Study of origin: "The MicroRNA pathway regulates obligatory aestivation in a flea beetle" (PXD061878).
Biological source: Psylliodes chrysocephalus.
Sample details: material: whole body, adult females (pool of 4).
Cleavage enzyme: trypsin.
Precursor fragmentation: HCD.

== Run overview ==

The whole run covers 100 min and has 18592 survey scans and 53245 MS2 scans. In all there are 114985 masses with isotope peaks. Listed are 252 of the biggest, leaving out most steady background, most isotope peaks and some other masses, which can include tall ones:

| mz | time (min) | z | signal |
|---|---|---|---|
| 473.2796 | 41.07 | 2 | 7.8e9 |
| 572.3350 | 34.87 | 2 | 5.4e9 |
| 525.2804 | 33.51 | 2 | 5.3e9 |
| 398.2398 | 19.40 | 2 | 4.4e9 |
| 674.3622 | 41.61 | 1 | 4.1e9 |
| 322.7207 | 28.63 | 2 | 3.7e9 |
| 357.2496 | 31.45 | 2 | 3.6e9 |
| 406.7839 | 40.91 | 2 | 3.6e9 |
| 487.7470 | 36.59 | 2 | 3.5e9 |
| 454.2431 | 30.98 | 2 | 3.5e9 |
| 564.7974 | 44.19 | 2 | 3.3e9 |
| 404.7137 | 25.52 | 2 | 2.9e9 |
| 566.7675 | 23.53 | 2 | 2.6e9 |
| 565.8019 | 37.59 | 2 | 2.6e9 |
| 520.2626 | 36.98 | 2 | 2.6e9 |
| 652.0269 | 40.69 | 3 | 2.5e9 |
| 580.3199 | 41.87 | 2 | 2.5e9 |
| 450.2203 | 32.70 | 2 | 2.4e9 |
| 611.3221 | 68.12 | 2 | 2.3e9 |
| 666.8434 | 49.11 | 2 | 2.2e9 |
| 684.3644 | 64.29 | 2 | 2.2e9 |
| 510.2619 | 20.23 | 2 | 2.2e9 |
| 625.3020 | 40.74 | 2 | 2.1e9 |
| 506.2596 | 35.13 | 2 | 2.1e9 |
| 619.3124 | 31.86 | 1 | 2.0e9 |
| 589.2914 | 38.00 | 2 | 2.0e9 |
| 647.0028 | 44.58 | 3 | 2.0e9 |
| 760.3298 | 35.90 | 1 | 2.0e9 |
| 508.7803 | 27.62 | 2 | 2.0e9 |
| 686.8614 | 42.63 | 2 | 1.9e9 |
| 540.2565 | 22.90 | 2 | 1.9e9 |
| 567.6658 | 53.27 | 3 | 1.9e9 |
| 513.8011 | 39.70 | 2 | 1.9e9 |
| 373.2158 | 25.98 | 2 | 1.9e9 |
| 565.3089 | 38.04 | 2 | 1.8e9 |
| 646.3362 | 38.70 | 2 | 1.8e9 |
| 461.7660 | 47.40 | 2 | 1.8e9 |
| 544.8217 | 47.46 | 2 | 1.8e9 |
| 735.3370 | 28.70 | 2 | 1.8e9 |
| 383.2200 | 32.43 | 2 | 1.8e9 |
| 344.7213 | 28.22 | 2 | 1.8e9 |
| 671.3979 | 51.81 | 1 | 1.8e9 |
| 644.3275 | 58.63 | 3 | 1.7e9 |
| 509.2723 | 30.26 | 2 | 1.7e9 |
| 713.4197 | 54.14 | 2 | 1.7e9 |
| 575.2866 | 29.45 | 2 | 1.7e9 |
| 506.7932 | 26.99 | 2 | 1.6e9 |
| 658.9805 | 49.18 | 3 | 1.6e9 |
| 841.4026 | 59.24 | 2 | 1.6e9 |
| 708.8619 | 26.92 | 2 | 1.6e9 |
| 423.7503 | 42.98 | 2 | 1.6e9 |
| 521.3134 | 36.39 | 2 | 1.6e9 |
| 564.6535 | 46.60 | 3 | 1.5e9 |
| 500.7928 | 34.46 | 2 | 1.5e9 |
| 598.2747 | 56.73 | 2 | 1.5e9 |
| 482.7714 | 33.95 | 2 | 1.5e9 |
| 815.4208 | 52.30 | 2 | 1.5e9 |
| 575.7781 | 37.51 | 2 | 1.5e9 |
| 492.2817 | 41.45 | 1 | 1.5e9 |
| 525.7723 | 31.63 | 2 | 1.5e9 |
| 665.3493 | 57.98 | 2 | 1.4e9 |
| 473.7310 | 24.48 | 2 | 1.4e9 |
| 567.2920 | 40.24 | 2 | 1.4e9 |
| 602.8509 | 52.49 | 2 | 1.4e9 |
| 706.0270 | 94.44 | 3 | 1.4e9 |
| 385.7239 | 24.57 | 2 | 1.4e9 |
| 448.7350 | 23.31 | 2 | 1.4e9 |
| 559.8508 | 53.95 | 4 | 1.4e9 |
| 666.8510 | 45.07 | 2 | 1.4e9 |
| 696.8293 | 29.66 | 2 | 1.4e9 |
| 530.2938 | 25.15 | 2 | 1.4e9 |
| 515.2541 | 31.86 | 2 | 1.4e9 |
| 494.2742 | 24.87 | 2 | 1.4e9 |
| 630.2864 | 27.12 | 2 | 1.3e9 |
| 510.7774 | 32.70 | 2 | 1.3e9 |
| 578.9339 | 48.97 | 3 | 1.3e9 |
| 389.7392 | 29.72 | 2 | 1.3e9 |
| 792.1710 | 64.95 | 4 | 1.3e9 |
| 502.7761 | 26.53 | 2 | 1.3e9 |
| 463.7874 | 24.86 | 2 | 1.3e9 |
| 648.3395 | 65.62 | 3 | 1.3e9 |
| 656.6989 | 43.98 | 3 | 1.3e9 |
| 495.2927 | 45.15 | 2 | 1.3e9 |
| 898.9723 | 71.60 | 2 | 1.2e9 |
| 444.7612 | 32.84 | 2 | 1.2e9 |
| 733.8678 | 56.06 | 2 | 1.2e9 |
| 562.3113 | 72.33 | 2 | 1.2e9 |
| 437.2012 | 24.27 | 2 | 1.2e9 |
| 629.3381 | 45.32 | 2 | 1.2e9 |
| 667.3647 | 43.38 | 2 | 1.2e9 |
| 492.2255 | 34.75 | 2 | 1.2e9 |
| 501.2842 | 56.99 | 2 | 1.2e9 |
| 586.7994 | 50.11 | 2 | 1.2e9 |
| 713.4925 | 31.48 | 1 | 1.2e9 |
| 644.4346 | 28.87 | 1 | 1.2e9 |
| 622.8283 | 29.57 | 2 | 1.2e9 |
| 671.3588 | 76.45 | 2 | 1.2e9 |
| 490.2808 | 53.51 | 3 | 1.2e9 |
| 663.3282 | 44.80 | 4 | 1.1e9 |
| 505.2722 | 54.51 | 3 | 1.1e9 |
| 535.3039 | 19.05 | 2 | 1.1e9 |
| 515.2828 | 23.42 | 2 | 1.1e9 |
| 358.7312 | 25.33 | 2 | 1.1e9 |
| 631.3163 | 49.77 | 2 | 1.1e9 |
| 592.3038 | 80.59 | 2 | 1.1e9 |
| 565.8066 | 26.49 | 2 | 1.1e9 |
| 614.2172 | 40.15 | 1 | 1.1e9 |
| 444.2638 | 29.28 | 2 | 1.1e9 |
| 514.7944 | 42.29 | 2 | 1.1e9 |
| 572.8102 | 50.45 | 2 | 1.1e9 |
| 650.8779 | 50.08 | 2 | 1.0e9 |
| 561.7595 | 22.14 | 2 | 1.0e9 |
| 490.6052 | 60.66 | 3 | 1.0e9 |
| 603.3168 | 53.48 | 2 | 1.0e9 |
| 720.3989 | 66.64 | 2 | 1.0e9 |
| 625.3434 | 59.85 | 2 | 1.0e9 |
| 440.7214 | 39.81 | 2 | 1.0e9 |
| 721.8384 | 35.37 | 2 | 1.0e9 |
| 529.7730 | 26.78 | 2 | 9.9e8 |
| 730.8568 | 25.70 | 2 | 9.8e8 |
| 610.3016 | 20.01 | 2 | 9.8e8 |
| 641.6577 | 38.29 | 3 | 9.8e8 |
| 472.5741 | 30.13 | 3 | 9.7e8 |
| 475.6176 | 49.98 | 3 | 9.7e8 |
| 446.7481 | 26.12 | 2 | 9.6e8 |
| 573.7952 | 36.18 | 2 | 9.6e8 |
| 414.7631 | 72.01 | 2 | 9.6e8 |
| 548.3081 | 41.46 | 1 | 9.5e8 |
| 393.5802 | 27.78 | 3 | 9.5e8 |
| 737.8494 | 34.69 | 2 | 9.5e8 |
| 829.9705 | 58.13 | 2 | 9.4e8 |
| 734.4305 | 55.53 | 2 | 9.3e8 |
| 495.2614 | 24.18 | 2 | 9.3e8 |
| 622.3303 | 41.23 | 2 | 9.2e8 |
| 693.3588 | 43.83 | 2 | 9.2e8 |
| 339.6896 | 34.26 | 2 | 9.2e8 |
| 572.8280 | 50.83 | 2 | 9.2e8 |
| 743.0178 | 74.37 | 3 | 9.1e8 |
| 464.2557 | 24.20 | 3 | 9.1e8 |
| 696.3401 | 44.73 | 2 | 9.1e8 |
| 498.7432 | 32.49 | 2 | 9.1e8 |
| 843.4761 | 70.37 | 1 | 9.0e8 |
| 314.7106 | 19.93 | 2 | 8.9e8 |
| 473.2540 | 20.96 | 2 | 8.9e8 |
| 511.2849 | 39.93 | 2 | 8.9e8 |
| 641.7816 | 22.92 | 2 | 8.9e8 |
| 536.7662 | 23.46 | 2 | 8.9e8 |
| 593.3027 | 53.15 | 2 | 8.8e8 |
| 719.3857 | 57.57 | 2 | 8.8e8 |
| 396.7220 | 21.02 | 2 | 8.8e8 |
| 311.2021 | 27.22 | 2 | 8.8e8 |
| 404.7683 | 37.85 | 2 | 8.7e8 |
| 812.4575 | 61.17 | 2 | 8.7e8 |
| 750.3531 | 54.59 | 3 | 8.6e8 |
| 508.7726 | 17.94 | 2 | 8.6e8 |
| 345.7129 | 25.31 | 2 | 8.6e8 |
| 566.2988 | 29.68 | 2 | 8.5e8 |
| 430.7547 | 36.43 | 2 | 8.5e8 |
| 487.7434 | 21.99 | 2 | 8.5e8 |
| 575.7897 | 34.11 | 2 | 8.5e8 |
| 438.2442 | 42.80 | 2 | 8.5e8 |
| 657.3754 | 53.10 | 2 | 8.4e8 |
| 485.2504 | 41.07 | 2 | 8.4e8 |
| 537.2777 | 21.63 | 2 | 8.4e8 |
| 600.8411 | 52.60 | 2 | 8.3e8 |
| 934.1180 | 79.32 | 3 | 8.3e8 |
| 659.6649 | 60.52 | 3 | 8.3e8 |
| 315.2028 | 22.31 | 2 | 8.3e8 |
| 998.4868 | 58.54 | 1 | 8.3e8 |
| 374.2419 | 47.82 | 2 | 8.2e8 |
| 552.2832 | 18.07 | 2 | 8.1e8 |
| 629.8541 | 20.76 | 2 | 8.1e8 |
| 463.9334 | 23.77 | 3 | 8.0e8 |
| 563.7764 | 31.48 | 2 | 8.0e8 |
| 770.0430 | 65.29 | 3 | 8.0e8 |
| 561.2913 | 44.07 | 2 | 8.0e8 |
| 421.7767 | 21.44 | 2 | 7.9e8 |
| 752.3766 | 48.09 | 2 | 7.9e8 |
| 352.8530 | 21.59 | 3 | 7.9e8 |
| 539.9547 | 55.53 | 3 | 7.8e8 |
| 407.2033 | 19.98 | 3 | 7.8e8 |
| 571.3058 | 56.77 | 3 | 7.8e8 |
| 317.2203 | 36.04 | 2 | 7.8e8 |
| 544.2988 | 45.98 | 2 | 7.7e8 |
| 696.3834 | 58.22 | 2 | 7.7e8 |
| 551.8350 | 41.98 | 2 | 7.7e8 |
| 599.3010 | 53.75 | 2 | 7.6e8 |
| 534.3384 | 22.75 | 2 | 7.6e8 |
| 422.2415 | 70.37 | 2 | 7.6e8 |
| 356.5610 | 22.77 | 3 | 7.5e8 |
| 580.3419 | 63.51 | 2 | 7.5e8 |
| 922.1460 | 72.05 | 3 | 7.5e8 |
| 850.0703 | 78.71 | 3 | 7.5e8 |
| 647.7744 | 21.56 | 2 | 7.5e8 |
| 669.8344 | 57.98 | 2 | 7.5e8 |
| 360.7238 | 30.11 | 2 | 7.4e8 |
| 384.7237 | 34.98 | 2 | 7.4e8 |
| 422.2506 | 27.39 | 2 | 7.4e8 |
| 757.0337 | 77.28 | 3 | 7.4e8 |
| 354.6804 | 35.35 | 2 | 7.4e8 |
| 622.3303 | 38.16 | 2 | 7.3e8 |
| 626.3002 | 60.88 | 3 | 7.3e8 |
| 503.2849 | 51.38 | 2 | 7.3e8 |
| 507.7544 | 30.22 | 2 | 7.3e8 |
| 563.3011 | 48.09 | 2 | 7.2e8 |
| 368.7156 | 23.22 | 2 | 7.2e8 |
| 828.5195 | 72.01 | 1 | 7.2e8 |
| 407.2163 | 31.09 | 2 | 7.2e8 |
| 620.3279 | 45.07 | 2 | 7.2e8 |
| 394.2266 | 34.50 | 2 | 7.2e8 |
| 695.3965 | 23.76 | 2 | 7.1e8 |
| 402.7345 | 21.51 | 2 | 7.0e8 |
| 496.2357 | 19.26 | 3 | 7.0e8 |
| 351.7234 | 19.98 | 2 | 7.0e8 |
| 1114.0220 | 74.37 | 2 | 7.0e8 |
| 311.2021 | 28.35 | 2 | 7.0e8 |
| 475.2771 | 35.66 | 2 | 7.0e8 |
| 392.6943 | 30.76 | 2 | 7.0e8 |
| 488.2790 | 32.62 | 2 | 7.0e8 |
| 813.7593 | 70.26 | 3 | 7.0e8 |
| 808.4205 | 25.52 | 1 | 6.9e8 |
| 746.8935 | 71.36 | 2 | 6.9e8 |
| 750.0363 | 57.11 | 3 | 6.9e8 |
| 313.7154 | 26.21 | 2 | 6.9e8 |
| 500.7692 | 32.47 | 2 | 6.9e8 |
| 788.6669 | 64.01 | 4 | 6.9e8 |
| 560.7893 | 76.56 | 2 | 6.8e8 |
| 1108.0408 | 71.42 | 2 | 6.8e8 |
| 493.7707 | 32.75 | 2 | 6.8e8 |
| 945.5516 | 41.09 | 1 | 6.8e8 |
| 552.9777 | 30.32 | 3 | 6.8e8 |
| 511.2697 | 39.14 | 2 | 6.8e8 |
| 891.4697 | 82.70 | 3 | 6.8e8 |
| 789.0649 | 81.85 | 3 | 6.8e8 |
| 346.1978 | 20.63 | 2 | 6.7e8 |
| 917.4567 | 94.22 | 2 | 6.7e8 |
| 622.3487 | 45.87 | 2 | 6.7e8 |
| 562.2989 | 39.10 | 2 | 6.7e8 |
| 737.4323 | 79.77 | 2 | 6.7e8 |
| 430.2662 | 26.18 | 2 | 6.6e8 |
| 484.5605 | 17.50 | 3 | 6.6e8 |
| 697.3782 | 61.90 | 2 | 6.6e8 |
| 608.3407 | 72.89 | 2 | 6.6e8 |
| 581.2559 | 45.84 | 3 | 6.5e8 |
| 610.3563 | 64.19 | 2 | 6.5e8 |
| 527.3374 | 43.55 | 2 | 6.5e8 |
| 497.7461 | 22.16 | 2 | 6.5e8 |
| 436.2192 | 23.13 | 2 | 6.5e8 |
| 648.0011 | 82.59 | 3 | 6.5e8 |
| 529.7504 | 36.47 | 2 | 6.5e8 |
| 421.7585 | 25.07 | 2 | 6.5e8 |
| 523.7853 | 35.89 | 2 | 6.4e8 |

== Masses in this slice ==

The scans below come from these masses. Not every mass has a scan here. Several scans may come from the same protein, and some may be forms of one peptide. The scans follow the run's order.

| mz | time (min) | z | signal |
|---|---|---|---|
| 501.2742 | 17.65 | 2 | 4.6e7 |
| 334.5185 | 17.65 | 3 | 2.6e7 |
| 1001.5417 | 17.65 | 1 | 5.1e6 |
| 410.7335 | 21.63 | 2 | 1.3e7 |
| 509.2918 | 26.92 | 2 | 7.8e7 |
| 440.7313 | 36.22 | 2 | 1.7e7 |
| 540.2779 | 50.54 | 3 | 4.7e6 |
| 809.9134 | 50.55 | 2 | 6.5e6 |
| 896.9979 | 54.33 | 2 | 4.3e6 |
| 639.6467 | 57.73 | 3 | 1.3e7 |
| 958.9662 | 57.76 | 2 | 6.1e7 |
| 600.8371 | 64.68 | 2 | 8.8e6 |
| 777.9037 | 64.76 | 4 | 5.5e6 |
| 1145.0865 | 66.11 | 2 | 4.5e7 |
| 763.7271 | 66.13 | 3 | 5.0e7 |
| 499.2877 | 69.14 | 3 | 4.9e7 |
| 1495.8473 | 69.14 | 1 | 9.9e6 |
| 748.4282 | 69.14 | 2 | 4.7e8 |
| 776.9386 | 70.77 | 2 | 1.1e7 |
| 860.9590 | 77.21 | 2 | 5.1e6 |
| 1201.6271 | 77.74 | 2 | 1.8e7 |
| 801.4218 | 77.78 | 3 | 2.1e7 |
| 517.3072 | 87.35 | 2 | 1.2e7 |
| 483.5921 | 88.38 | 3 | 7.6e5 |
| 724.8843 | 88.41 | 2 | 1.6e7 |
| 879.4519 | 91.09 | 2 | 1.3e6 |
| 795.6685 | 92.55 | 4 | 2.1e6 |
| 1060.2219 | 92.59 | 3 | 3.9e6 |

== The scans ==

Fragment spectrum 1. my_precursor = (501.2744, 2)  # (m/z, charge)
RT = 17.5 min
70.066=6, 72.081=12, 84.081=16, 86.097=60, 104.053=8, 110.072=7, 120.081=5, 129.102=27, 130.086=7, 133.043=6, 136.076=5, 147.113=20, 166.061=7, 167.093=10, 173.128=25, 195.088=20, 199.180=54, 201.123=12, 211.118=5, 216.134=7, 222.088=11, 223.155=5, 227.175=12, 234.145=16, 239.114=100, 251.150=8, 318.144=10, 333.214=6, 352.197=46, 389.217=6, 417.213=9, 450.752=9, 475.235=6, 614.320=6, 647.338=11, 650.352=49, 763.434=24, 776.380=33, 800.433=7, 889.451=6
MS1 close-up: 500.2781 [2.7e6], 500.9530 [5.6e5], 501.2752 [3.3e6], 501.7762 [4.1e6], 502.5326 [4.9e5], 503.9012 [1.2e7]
Possible sequences: {"THLPGYVSK": "99%"}
Explained peaks: immonium P (70.066), immonium V (72.081), immonium K-NH3 (84.081), immonium L/I (86.097), immonium H (110.072), y1-H2O (129.102), y1-NH3 (130.086), immonium Y (136.076), y1 (147.113), a2 (211.118), y2-H2O (216.134), int HL-CO (223.155), y2 (234.145), b2 (239.114), int HL (251.150), int PGY (318.144), y3 (333.214), b3 (352.197), int PGYV (417.213), y8^2+ (450.752), y6 (650.352), y7 (763.434)

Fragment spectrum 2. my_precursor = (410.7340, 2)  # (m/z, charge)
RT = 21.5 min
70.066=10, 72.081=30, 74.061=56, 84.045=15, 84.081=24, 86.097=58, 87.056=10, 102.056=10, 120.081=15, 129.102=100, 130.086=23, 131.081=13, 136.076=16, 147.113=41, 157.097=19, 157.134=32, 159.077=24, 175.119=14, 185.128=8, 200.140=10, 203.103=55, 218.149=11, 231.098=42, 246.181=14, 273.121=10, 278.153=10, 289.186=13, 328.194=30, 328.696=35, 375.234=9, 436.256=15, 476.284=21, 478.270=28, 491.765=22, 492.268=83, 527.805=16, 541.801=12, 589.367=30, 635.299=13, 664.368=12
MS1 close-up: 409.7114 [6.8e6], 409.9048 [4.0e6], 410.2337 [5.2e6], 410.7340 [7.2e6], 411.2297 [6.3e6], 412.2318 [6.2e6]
Possible sequences: {"TELTSLR via the M+1 peak": "55%"}
Explained peaks: a1 (74.061), immonium E-H2O (84.045), immonium L/I (86.097), immonium E (102.056), y1 (175.119), a2 (203.103), b2 (231.098), y3 (375.234), y4 (476.284), y5 (589.367)

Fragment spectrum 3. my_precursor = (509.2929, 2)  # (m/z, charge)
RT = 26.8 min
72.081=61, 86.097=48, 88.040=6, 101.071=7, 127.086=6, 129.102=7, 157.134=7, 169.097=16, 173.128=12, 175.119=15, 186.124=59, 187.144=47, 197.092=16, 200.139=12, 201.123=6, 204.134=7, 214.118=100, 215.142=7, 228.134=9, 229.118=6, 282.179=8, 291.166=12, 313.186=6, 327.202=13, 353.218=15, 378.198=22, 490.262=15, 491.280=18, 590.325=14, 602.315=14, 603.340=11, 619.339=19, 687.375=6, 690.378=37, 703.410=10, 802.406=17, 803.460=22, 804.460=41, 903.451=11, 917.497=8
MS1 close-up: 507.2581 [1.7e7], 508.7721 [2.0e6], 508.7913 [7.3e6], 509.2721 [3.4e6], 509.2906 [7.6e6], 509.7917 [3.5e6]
Possible sequences: {"VNLAQLSSGK via the M+1 peak": "99%"}
Explained peaks: immonium V (72.081), immonium L/I (86.097), immonium Q (101.071), y1-H2O (129.102), int LS-CO (173.128), a2 (186.124), b2-NH3 (197.092), int NL-CO (200.139), int LS (201.123), y2 (204.134), b2 (214.118), int NL (228.134), y3 (291.166), int LAQ (313.186), b3 (327.202), y4 (378.198), y5 (491.280), y6-NH3 (602.315), y6 (619.339), y7 (690.378), y8 (803.460), y8 isotope (804.460), y9 (917.497)

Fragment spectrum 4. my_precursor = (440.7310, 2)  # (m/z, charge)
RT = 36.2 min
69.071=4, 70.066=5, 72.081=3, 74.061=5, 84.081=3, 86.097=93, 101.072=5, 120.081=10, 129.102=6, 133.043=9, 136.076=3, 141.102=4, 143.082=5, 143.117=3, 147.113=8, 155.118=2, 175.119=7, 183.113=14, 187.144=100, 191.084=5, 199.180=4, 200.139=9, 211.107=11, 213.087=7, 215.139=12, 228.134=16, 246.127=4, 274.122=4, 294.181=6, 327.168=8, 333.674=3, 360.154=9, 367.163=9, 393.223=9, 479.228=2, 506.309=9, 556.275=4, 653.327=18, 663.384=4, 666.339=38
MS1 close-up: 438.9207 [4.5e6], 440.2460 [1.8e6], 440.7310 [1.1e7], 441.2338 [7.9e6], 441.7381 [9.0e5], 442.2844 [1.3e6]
Possible sequences: {"INPDFFK": "60%"}
Explained peaks: immonium P (70.066), immonium K-NH3 (84.081), immonium L/I (86.097), immonium F (120.081), y1-H2O (129.102), y1 (147.113), a2 (200.139), b2-NH3 (211.107), b2 (228.134), y2 (294.181), y5^2+ (327.168), int PDF (360.154), y4 (556.275), y5 (653.327)

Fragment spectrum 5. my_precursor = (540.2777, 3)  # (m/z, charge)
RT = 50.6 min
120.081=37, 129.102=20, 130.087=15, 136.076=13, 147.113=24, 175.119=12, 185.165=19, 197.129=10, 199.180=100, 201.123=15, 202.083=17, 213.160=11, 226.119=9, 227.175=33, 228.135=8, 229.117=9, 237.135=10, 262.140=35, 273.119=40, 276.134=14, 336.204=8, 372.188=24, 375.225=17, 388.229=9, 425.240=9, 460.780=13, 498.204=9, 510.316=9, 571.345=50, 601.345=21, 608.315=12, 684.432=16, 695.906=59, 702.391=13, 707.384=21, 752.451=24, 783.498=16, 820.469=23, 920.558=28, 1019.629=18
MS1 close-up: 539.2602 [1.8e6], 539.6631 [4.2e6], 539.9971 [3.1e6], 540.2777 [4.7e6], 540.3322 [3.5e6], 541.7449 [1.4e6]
Possible sequences: {"LDENFLNATNVNVR": "90%"}
Explained peaks: immonium F (120.081), y1 (175.119), a2 (201.123), b2 (229.117), y3 (388.229), y5 (601.345), y6 (702.391)
Probably mixed in: ILSNAVVHVIPVIDK (3+), giving y1 (147.113), b2 (227.175), y2 (262.140), y3 (375.225), y5 (571.345), y6 (684.432), y7 (783.498), y8 (920.558), y9 (1019.629)

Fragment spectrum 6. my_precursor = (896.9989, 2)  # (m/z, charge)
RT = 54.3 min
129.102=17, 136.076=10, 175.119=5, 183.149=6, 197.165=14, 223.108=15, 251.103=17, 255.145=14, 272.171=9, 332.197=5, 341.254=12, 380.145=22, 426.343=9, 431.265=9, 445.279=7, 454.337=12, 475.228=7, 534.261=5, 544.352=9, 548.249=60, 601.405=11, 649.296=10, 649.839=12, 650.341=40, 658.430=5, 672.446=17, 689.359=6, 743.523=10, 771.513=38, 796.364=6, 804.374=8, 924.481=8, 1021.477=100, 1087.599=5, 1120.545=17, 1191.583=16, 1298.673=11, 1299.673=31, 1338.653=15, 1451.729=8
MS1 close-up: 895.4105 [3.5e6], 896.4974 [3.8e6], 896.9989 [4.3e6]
Possible sequences: {"KVILFAVPGAFTPGC(cam)SK via the M+1 peak": "99%"}
Explained peaks: y1-H2O (129.102), int LFA (332.197), b3 (341.254), a4 (426.343), int LFAV (431.265), int ILFA (445.279), b4 (454.337), y5 (548.249), b5 (601.405), y6 (649.296), b6 (672.446), b7 (771.513), y7 (796.364), y10 (1021.477), y11 (1120.545), y12 (1191.583), y13 (1338.653), y14 (1451.729)

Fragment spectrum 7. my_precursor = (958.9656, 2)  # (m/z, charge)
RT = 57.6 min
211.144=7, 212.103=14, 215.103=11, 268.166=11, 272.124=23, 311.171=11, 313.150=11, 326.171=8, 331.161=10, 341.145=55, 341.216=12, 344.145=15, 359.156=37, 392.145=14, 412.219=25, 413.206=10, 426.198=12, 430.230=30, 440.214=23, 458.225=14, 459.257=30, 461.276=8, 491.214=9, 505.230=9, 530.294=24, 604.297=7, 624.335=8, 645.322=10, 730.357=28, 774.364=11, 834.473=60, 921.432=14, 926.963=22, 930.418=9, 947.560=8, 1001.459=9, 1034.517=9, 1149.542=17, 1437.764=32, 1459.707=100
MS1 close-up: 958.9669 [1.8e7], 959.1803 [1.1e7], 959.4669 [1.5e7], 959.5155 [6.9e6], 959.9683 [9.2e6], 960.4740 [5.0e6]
Possible sequences: {"VGDSVPNVDLFEDAPTNK": "99%"}
Explained peaks: int PN (212.103), int VD (215.103), b3 (272.124), int VPN (311.171), int PTN (313.150), a4 (331.161), b4-H2O (341.145), b4 (359.156), int FED (392.145), int PNVD (426.198), a5 (430.230), b5-H2O (440.214), b5 (458.225), y4 (459.257), int DLFE (505.230), y5 (530.294), y6 (645.322), y13^2+ (730.357), y7 (774.364), y8 (921.432), y9 (1034.517), y10 (1149.542), y13 (1459.707)

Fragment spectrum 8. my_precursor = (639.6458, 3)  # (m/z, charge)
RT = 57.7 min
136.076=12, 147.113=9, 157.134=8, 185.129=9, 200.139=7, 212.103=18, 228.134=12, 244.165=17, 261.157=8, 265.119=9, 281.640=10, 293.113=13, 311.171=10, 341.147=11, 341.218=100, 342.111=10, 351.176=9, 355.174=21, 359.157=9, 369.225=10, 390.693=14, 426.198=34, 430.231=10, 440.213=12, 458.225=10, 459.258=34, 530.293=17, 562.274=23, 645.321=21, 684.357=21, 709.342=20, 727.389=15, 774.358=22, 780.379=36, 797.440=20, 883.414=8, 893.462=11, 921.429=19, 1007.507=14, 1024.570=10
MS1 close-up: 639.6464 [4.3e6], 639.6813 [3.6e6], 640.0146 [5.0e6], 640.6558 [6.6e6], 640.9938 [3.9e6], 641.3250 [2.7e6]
The same neutral mass as scan 7, in a different charge state and at about the same time. Recurring here: that scan's b4, b5, y4, y5, y6, y7 and y8.
Possible sequences: {"VGDSVPNVDLFEDAPTNK": "99%"}
Explained peaks: y1 (147.113), y2 (261.157), int VPN (311.171), b4-H2O (341.147), b4 (359.157), int PNVD (426.198), a5 (430.231), b5-H2O (440.213), b5 (458.225), y4 (459.258), y5 (530.293), y6 (645.321), y7 (774.358), b9 (883.414), y8 (921.429)

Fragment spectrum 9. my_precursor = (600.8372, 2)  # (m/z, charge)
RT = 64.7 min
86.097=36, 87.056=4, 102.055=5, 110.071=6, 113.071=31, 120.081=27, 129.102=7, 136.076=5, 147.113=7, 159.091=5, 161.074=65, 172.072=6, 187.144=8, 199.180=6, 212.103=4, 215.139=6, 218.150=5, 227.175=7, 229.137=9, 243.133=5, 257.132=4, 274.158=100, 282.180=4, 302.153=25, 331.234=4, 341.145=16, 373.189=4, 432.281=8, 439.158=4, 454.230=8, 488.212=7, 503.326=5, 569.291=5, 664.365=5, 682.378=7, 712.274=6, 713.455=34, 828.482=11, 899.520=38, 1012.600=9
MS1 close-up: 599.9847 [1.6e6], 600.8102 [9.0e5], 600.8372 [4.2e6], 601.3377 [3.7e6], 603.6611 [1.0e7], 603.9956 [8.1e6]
Possible sequences: {"(cam)-MLADPLATLAK": "75%", "M(cam)LADPLATLAK": "10%"}
Too few site-determining ions to place the modification firmly.
Explained peaks (top candidate): immonium L/I (86.097), y1-H2O (129.102), y1 (147.113), a1 (161.074), int TL-CO (187.144), int TL (215.139), y2 (218.150), a2 (274.158), int PLA (282.180), b2 (302.153), y3 (331.234), b3 (373.189), y4 (432.281), b4 (488.212), y7 (713.455), y8 (828.482), y9 (899.520), y10 (1012.600)

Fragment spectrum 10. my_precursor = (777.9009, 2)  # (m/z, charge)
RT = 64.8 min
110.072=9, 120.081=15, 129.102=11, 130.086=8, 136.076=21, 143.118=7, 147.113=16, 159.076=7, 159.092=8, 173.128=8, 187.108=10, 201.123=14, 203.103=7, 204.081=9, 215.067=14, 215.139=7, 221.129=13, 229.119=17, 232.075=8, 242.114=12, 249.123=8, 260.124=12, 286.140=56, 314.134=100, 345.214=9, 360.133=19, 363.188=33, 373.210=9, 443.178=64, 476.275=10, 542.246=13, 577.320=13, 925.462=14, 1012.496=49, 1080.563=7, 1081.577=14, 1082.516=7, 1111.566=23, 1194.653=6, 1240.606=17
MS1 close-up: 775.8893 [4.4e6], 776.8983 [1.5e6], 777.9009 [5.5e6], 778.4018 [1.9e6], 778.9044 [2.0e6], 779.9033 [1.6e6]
Possible sequences: {"C(cam)AQIFDSVAFGPLK via the M+2 peak": "60%"}
Explained peaks: immonium F (120.081), y1-H2O (129.102), y1-NH3 (130.086), y1 (147.113), a2 (204.081), b2 (232.075), b3 (360.133), y10 (1080.563)

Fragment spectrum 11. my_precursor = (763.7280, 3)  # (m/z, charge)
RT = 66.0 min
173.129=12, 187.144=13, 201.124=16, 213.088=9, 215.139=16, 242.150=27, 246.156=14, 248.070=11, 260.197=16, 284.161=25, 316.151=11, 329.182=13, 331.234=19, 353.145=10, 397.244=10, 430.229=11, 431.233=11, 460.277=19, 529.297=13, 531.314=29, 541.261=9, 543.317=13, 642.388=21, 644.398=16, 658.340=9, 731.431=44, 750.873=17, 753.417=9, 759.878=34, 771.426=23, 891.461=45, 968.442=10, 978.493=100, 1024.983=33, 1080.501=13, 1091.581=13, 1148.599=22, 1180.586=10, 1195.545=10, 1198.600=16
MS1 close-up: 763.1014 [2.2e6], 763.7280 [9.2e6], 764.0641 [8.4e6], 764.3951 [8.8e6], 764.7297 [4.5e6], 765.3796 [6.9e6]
Possible sequences: {"ITSLQVEPDGTGLSC(cam)SLAEAIK": "99%"}
Explained peaks: int SL-CO (173.129), a2 (187.144), int SL (201.124), int PD (213.088), b2 (215.139), int LQ (242.150), int SC(cam) (248.070), y2 (260.197), b3-H2O (284.161), int SLQ (329.182), y3 (331.234), b4-H2O (397.244), int TSLQ (430.229), y4 (460.277), y5 (531.314), int PDGTGL (541.261), b5 (543.317), b6 (642.388), y6 (644.398), y7 (731.431), y15-H2O^2+ (750.873), b7-H2O (753.417), y15^2+ (759.878), b7 (771.426), y8 (891.461), y9 (978.493), y10 (1091.581), y11 (1148.599), b12-H2O (1180.586), b12 (1198.600)

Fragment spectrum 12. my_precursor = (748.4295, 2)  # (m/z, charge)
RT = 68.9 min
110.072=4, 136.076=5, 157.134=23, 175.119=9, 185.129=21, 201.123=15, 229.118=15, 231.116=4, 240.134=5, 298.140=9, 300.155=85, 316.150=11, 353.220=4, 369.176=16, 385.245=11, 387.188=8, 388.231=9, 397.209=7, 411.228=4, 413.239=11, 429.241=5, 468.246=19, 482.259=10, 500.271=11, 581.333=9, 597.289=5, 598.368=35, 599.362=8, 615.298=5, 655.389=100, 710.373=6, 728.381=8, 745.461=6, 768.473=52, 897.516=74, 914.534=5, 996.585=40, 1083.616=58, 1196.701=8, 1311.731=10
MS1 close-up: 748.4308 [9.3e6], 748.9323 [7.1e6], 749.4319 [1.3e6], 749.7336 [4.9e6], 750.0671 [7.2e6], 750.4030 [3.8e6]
Possible sequences: {"ALDLSVEIGPLGGVR": "99%"}
Explained peaks: a2 (157.134), y1 (175.119), b2 (185.129), int LS (201.123), int LD (229.118), int DLS-H2O (298.140), b3 (300.155), int DLS (316.150), a4 (385.245), y4 (388.231), int EIGP (397.209), b4 (413.239), b5-H2O (482.259), b5 (500.271), b6-H2O (581.333), y6 (598.368), y7 (655.389), b7-H2O (710.373), b7 (728.381), y8 (768.473), y9 (897.516), y10 (996.585), y11 (1083.616), y12 (1196.701), y13 (1311.731)

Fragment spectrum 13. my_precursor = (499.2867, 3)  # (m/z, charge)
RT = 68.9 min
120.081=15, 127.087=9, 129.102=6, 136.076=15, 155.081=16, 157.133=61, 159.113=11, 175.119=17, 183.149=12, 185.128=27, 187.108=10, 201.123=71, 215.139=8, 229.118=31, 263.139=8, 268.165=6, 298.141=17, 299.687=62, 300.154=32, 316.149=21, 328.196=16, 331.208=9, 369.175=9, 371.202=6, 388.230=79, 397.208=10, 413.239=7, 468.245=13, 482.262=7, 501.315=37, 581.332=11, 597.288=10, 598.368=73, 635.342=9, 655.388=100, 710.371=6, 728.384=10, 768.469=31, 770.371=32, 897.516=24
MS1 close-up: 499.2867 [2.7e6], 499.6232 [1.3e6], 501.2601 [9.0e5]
The same neutral mass as scan 12, at another charge and at about the same time. The peaks in common include scan 12's b4, b7, y1, y4, y6, y7, y8 and y9.
Possible sequences: {"ALDLSVEIGPLGGVR": "99%"}
Explained peaks: int GP-CO (127.087), int GP (155.081), a2 (157.133), int SV-CO (159.113), y1 (175.119), b2 (185.128), int SV (187.108), int LS (201.123), int LD (229.118), int IGP (268.165), int DLS-H2O (298.141), y6^2+ (299.687), b3 (300.154), int DLS (316.149), y7^2+ (328.196), y3 (331.208), y4-NH3 (371.202), y4 (388.230), int EIGP (397.208), b4 (413.239), b5-H2O (482.262), y5 (501.315), b6-H2O (581.332), y6 (598.368), y7 (655.388), b7-H2O (710.371), b7 (728.384), y8 (768.469), y9 (897.516)

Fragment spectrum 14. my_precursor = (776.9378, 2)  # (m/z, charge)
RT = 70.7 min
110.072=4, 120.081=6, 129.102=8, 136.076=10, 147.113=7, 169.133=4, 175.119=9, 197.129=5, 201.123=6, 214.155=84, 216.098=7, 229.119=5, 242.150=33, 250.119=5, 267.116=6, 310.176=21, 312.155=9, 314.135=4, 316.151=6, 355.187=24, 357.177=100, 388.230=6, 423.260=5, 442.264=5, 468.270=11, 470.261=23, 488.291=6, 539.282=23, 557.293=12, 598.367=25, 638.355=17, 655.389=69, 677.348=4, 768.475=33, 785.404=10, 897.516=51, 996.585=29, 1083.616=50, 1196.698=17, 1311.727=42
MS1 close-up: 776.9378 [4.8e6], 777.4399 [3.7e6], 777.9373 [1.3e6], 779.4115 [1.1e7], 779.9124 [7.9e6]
Compared with scan 12, the neutral mass is about 57.02 Da heavier. The peaks in common include that scan's y6, y7, y8, y9, y10, y11, y12 and y13. Moved by the same mass: scan 12's b2 to 242.150, b3 to 357.177, b4 to 470.261, b5 to 557.293, b7 to 785.404.
Possible sequences: {"(cam)-ALDLSVEIGPLGGVR": "70%"}
Explained peaks: y1 (175.119), int LS (201.123), a2 (214.155), int LD (229.119), b2 (242.150), int DLS (316.151), b3 (357.177), y4 (388.230), a4 (442.264), b4 (470.261), b5-H2O (539.282), b5 (557.293), y6 (598.367), b6-H2O (638.355), y7 (655.389), y8 (768.475), b7 (785.404), y9 (897.516), y10 (996.585), y11 (1083.616), y12 (1196.698), y13 (1311.727)

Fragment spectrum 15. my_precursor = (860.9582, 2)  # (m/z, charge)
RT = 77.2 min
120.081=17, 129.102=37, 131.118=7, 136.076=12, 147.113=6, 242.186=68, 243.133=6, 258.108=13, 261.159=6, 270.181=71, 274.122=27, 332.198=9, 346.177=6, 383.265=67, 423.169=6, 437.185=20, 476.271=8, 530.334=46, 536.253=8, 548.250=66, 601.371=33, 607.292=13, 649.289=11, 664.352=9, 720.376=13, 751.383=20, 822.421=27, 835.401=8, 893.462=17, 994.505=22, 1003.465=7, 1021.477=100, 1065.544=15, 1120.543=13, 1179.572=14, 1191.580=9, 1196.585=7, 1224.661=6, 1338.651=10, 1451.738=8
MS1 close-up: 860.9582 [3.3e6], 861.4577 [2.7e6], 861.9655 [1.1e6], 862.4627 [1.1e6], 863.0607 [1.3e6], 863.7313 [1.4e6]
Possible sequences: {"(cam)-VILFAVPGAFTPGC(cam)SK": "75%"}
Explained peaks: immonium F (120.081), a1 (129.102), y1 (147.113), a2 (242.186), int LF (261.159), b2 (270.181), int LFA (332.198), int FTP (346.177), b3 (383.265), b4 (530.334), y5 (548.250), b5 (601.371), y10-H2O (1003.465), y10 (1021.477), y11 (1120.543), y12 (1191.580), y13 (1338.651), y14 (1451.738)

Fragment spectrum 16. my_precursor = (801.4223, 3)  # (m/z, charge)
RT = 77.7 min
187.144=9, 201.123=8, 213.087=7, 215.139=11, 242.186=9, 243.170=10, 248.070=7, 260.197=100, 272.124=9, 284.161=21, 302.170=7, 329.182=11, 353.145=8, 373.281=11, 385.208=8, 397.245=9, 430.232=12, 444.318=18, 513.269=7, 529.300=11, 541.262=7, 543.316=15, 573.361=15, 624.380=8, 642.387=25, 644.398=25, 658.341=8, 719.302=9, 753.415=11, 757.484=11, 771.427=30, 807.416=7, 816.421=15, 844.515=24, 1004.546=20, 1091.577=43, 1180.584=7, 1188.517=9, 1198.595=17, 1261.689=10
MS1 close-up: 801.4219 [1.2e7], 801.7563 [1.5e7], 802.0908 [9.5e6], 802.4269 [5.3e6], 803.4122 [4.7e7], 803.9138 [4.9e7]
Relative to scan 11, the neutral mass is about 113.08 Da heavier. The peaks in common include that scan's b2, b5, b6, b7 and b12. Shifted by that mass: scan 11's y2 to 373.281 (y3 here), y3 to 444.318 (y4 here), y4 to 573.361 (y5 here), y5 to 644.398 (y6 here), y6 to 757.484 (y7 here).
Possible sequences: {"ITSLQVEPDGTGLSC(cam)SLAEAIKL": "99%"}
Explained peaks: y3^2+ (187.144), int SL (201.123), int PD (213.087), b2 (215.139), y2-H2O (242.186), y2-NH3 (243.170), int SC(cam) (248.070), y2 (260.197), int AEA (272.124), b3-H2O (284.161), b3 (302.170), int SLQ (329.182), y3 (373.281), int LAEA (385.208), b4-H2O (397.245), int TSLQ (430.232), y4 (444.318), int PDGTGL (541.262), b5 (543.316), y5 (573.361), b6 (642.387), y6 (644.398), b7-H2O (753.415), y7 (757.484), b7 (771.427), y16-H2O^2+ (807.416), y16^2+ (816.421), y8 (844.515), y9 (1004.546), y10 (1091.577), b12-H2O (1180.584), b12 (1198.595), y12 (1261.689)

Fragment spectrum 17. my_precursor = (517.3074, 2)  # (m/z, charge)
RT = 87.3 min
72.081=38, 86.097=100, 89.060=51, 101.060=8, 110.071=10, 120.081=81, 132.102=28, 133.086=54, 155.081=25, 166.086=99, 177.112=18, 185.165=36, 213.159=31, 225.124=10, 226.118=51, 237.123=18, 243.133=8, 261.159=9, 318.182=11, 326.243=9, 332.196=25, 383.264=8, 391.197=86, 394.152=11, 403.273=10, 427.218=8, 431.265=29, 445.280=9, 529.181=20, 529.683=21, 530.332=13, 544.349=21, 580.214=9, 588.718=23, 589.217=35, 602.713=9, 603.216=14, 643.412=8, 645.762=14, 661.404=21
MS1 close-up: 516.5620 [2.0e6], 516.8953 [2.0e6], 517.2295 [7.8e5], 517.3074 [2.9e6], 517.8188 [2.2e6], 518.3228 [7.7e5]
Possible sequences: {"VILFAVPGAF": "99%"}
Explained peaks: immonium V (72.081), immonium L/I (86.097), immonium F (120.081), int PG (155.081), y1 (166.086), a2 (185.165), b2 (213.159), int PGA (226.118), y2 (237.123), int LF (261.159), int FAV (318.182), b3 (326.243), int LFA (332.196), y4 (391.197), int LFAV (431.265), int ILFA (445.280), b5 (544.349), b6 (643.412)

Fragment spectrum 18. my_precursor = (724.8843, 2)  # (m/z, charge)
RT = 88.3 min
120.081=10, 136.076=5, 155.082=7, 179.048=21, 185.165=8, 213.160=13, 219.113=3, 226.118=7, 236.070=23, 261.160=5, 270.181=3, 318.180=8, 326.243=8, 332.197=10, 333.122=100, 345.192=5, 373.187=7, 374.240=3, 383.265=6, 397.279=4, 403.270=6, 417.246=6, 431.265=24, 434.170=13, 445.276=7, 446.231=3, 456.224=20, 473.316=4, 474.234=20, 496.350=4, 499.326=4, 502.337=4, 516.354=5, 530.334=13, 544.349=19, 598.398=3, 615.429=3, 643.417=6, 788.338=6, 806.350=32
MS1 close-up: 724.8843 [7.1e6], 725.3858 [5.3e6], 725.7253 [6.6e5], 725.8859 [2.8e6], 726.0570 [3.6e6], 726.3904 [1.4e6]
Compared with scan 17, the neutral mass is about 415.15 Da heavier. Shared peaks include that scan's b2, b3, b5 and b6. Shifted by that mass: scan 17's y4 to 806.350 (y8 here).
Possible sequences: {"VILFAVPGAFTPGC(cam)": "99%"}
Explained peaks: immonium F (120.081), int PG (155.082), y1 (179.048), a2 (185.165), b2 (213.160), int FA (219.113), int PGA (226.118), y2 (236.070), int LF (261.160), int FAV (318.180), b3 (326.243), int LFA (332.197), y3 (333.122), int PGAF (373.187), int ILF (374.240), int LFAV (431.265), y4 (434.170), b4 (473.316), int PGAFT (474.234), a5 (516.354), b5 (544.349), b6 (643.417), y8-H2O (788.338), y8 (806.350)

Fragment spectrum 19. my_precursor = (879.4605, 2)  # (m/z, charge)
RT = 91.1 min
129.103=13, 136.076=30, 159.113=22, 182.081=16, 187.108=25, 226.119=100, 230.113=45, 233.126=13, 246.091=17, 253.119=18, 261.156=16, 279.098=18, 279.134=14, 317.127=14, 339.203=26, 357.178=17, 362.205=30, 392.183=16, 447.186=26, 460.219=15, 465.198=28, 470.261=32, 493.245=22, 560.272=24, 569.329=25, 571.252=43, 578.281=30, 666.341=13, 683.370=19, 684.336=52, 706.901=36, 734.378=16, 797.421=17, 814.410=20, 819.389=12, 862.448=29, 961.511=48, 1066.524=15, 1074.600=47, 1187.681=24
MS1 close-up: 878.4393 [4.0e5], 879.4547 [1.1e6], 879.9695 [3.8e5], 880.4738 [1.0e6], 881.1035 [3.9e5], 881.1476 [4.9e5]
Possible sequences: {"(pyro)-QSFPQLLVQQLMTNK": "90%"}
Explained peaks: y1-H2O (129.103), y2 (261.156), int PQL (339.203), y3 (362.205), int SFPQ (460.219), y4 (493.245), b5 (571.252), b6 (684.336), y12^2+ (706.901), b7 (797.421), y7 (862.448), y8 (961.511), y9 (1074.600), y10 (1187.681)

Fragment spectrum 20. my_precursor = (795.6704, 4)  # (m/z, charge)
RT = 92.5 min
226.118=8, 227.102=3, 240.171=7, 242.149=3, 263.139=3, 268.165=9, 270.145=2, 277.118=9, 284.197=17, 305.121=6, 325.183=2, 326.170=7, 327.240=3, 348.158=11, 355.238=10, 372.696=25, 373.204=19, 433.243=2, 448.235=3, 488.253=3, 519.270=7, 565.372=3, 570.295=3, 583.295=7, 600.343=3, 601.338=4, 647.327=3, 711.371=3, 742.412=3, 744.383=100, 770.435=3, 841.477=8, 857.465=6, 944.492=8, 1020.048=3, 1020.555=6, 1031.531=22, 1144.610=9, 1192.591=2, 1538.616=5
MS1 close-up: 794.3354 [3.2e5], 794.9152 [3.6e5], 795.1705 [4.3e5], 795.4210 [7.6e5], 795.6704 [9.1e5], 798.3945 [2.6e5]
Possible sequences: {"LVAAPLFELFDNSQGYGPIISSLPQALC(cam)R via the M+3 peak": "90%"}
Explained peaks: int PQ (226.118), int VAA (242.149), int GPI (268.165), int FE (277.118), b3 (284.197), a4 (327.240), b4 (355.238), y6^2+ (372.696), y3 (448.235), y4 (519.270), b6 (565.372), int PLFEL (600.343), y5 (647.327), y6 (744.383), b8 (841.477), y7 (857.465), y8 (944.492), y9 (1031.531), y10 (1144.610)

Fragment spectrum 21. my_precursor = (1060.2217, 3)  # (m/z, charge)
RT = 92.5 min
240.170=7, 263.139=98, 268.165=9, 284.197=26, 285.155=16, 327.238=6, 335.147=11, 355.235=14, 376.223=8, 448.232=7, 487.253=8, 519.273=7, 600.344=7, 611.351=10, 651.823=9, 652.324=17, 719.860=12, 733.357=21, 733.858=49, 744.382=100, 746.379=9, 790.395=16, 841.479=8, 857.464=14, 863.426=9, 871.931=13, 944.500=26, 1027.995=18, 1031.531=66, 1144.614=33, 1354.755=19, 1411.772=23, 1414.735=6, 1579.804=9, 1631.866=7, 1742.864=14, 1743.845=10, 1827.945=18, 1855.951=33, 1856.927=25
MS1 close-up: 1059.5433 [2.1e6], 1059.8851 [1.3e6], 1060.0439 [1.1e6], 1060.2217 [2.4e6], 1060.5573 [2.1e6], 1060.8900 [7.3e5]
Possible sequences: {"LVAAPLFELFDNSQGYGPIISSLPQALC(cam)R via the M+2 peak": "95%"}
Explained peaks: int GPI (268.165), b3 (284.197), a4 (327.238), y2 (335.147), b4 (355.235), y3 (448.232), int PLFE (487.253), y4 (519.273), y6 (744.382), b8 (841.479), y7 (857.464), y8 (944.500), y9 (1031.531), y10 (1144.614), y12 (1354.755), y13 (1411.772), y15 (1631.866), y16-NH3 (1742.864)

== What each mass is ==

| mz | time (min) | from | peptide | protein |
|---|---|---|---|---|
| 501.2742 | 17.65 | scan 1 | THLPGYVSK | Peroxiredoxin-5 (A0A9P0D5G5) |
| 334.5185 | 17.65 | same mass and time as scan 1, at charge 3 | THLPGYVSK | Peroxiredoxin-5 (A0A9P0D5G5) |
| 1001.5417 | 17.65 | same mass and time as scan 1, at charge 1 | THLPGYVSK | Peroxiredoxin-5 (A0A9P0D5G5) |
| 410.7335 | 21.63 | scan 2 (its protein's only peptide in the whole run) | TELTSLR via the M+1 peak (uncertain) | Large ribosomal subunit protein uL29 (A0A9P0CZA9), if the peptide is right (rests on one peptide) |
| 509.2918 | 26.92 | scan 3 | VNLAQLSSGK via the M+1 peak | Peroxiredoxin-5 (A0A9P0D5G5) |
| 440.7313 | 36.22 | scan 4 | INPDFFK (uncertain) | Fatty acyl-CoA reductase (A0A9P0D440), if the peptide is right |
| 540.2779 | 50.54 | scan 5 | LDENFLNATNVNVR | Fatty acyl-CoA reductase (A0A9P0D440) |
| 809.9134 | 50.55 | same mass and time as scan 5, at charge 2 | LDENFLNATNVNVR | Fatty acyl-CoA reductase (A0A9P0D440) |
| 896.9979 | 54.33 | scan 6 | KVILFAVPGAFTPGC(cam)SK via the M+1 peak | Peroxiredoxin-5 (A0A9P0D5G5) |
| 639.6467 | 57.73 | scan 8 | VGDSVPNVDLFEDAPTNK | Peroxiredoxin-5 (A0A9P0D5G5) |
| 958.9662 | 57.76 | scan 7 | VGDSVPNVDLFEDAPTNK | Peroxiredoxin-5 (A0A9P0D5G5) |
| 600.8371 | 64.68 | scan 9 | (cam)-MLADPLATLAK (site uncertain) | Peroxiredoxin-5 (A0A9P0D5G5) |
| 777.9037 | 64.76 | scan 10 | C(cam)AQIFDSVAFGPLK via the M+2 peak (uncertain) | Fatty acyl-CoA reductase (A0A9P0D440), if the peptide is right |
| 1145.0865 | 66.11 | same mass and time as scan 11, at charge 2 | ITSLQVEPDGTGLSC(cam)SLAEAIK | Peroxiredoxin-5 (A0A9P0D5G5) |
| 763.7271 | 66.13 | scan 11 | ITSLQVEPDGTGLSC(cam)SLAEAIK | Peroxiredoxin-5 (A0A9P0D5G5) |
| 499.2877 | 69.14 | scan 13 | ALDLSVEIGPLGGVR | Peroxiredoxin-5 (A0A9P0D5G5) |
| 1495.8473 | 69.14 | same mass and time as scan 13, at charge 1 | ALDLSVEIGPLGGVR | Peroxiredoxin-5 (A0A9P0D5G5) |
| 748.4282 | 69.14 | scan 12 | ALDLSVEIGPLGGVR | Peroxiredoxin-5 (A0A9P0D5G5) |
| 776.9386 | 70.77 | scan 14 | (cam)-ALDLSVEIGPLGGVR (uncertain) | Peroxiredoxin-5 (A0A9P0D5G5), if the peptide is right |
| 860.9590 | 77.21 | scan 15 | (cam)-VILFAVPGAFTPGC(cam)SK (uncertain) | Peroxiredoxin-5 (A0A9P0D5G5), if the peptide is right |
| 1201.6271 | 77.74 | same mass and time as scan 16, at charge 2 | ITSLQVEPDGTGLSC(cam)SLAEAIKL | Peroxiredoxin-5 (A0A9P0D5G5) |
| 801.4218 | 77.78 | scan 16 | ITSLQVEPDGTGLSC(cam)SLAEAIKL | Peroxiredoxin-5 (A0A9P0D5G5) |
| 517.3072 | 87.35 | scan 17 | VILFAVPGAF | Peroxiredoxin-5 (A0A9P0D5G5) |
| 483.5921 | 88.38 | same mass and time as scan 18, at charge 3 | VILFAVPGAFTPGC(cam) | Peroxiredoxin-5 (A0A9P0D5G5) |
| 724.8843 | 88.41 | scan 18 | VILFAVPGAFTPGC(cam) | Peroxiredoxin-5 (A0A9P0D5G5) |
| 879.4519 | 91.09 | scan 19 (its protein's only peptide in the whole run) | (pyro)-QSFPQLLVQQLMTNK | Peroxisomal biogenesis factor 3 (A0A9P0G738) (rests on one peptide) |
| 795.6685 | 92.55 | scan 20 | LVAAPLFELFDNSQGYGPIISSLPQALC(cam)R via the M+3 peak | Cleavage and polyadenylation specificity factor subunit 5 (A0A9P0D987) |
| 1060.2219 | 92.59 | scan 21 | LVAAPLFELFDNSQGYGPIISSLPQALC(cam)R via the M+2 peak | Cleavage and polyadenylation specificity factor subunit 5 (A0A9P0D987) |

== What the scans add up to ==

- Scans 1, 3, 6, 7, 8, 9, 11, 12, 13, 16, 17 and 18: 10 peptides of Peroxiredoxin-5 (PSYICH_LOCUS14510, A0A9P0D5G5). These scans cover residues 36-89, 127-152 and 165-187 of its 187 residues. Scans 14 and 15 may belong here too.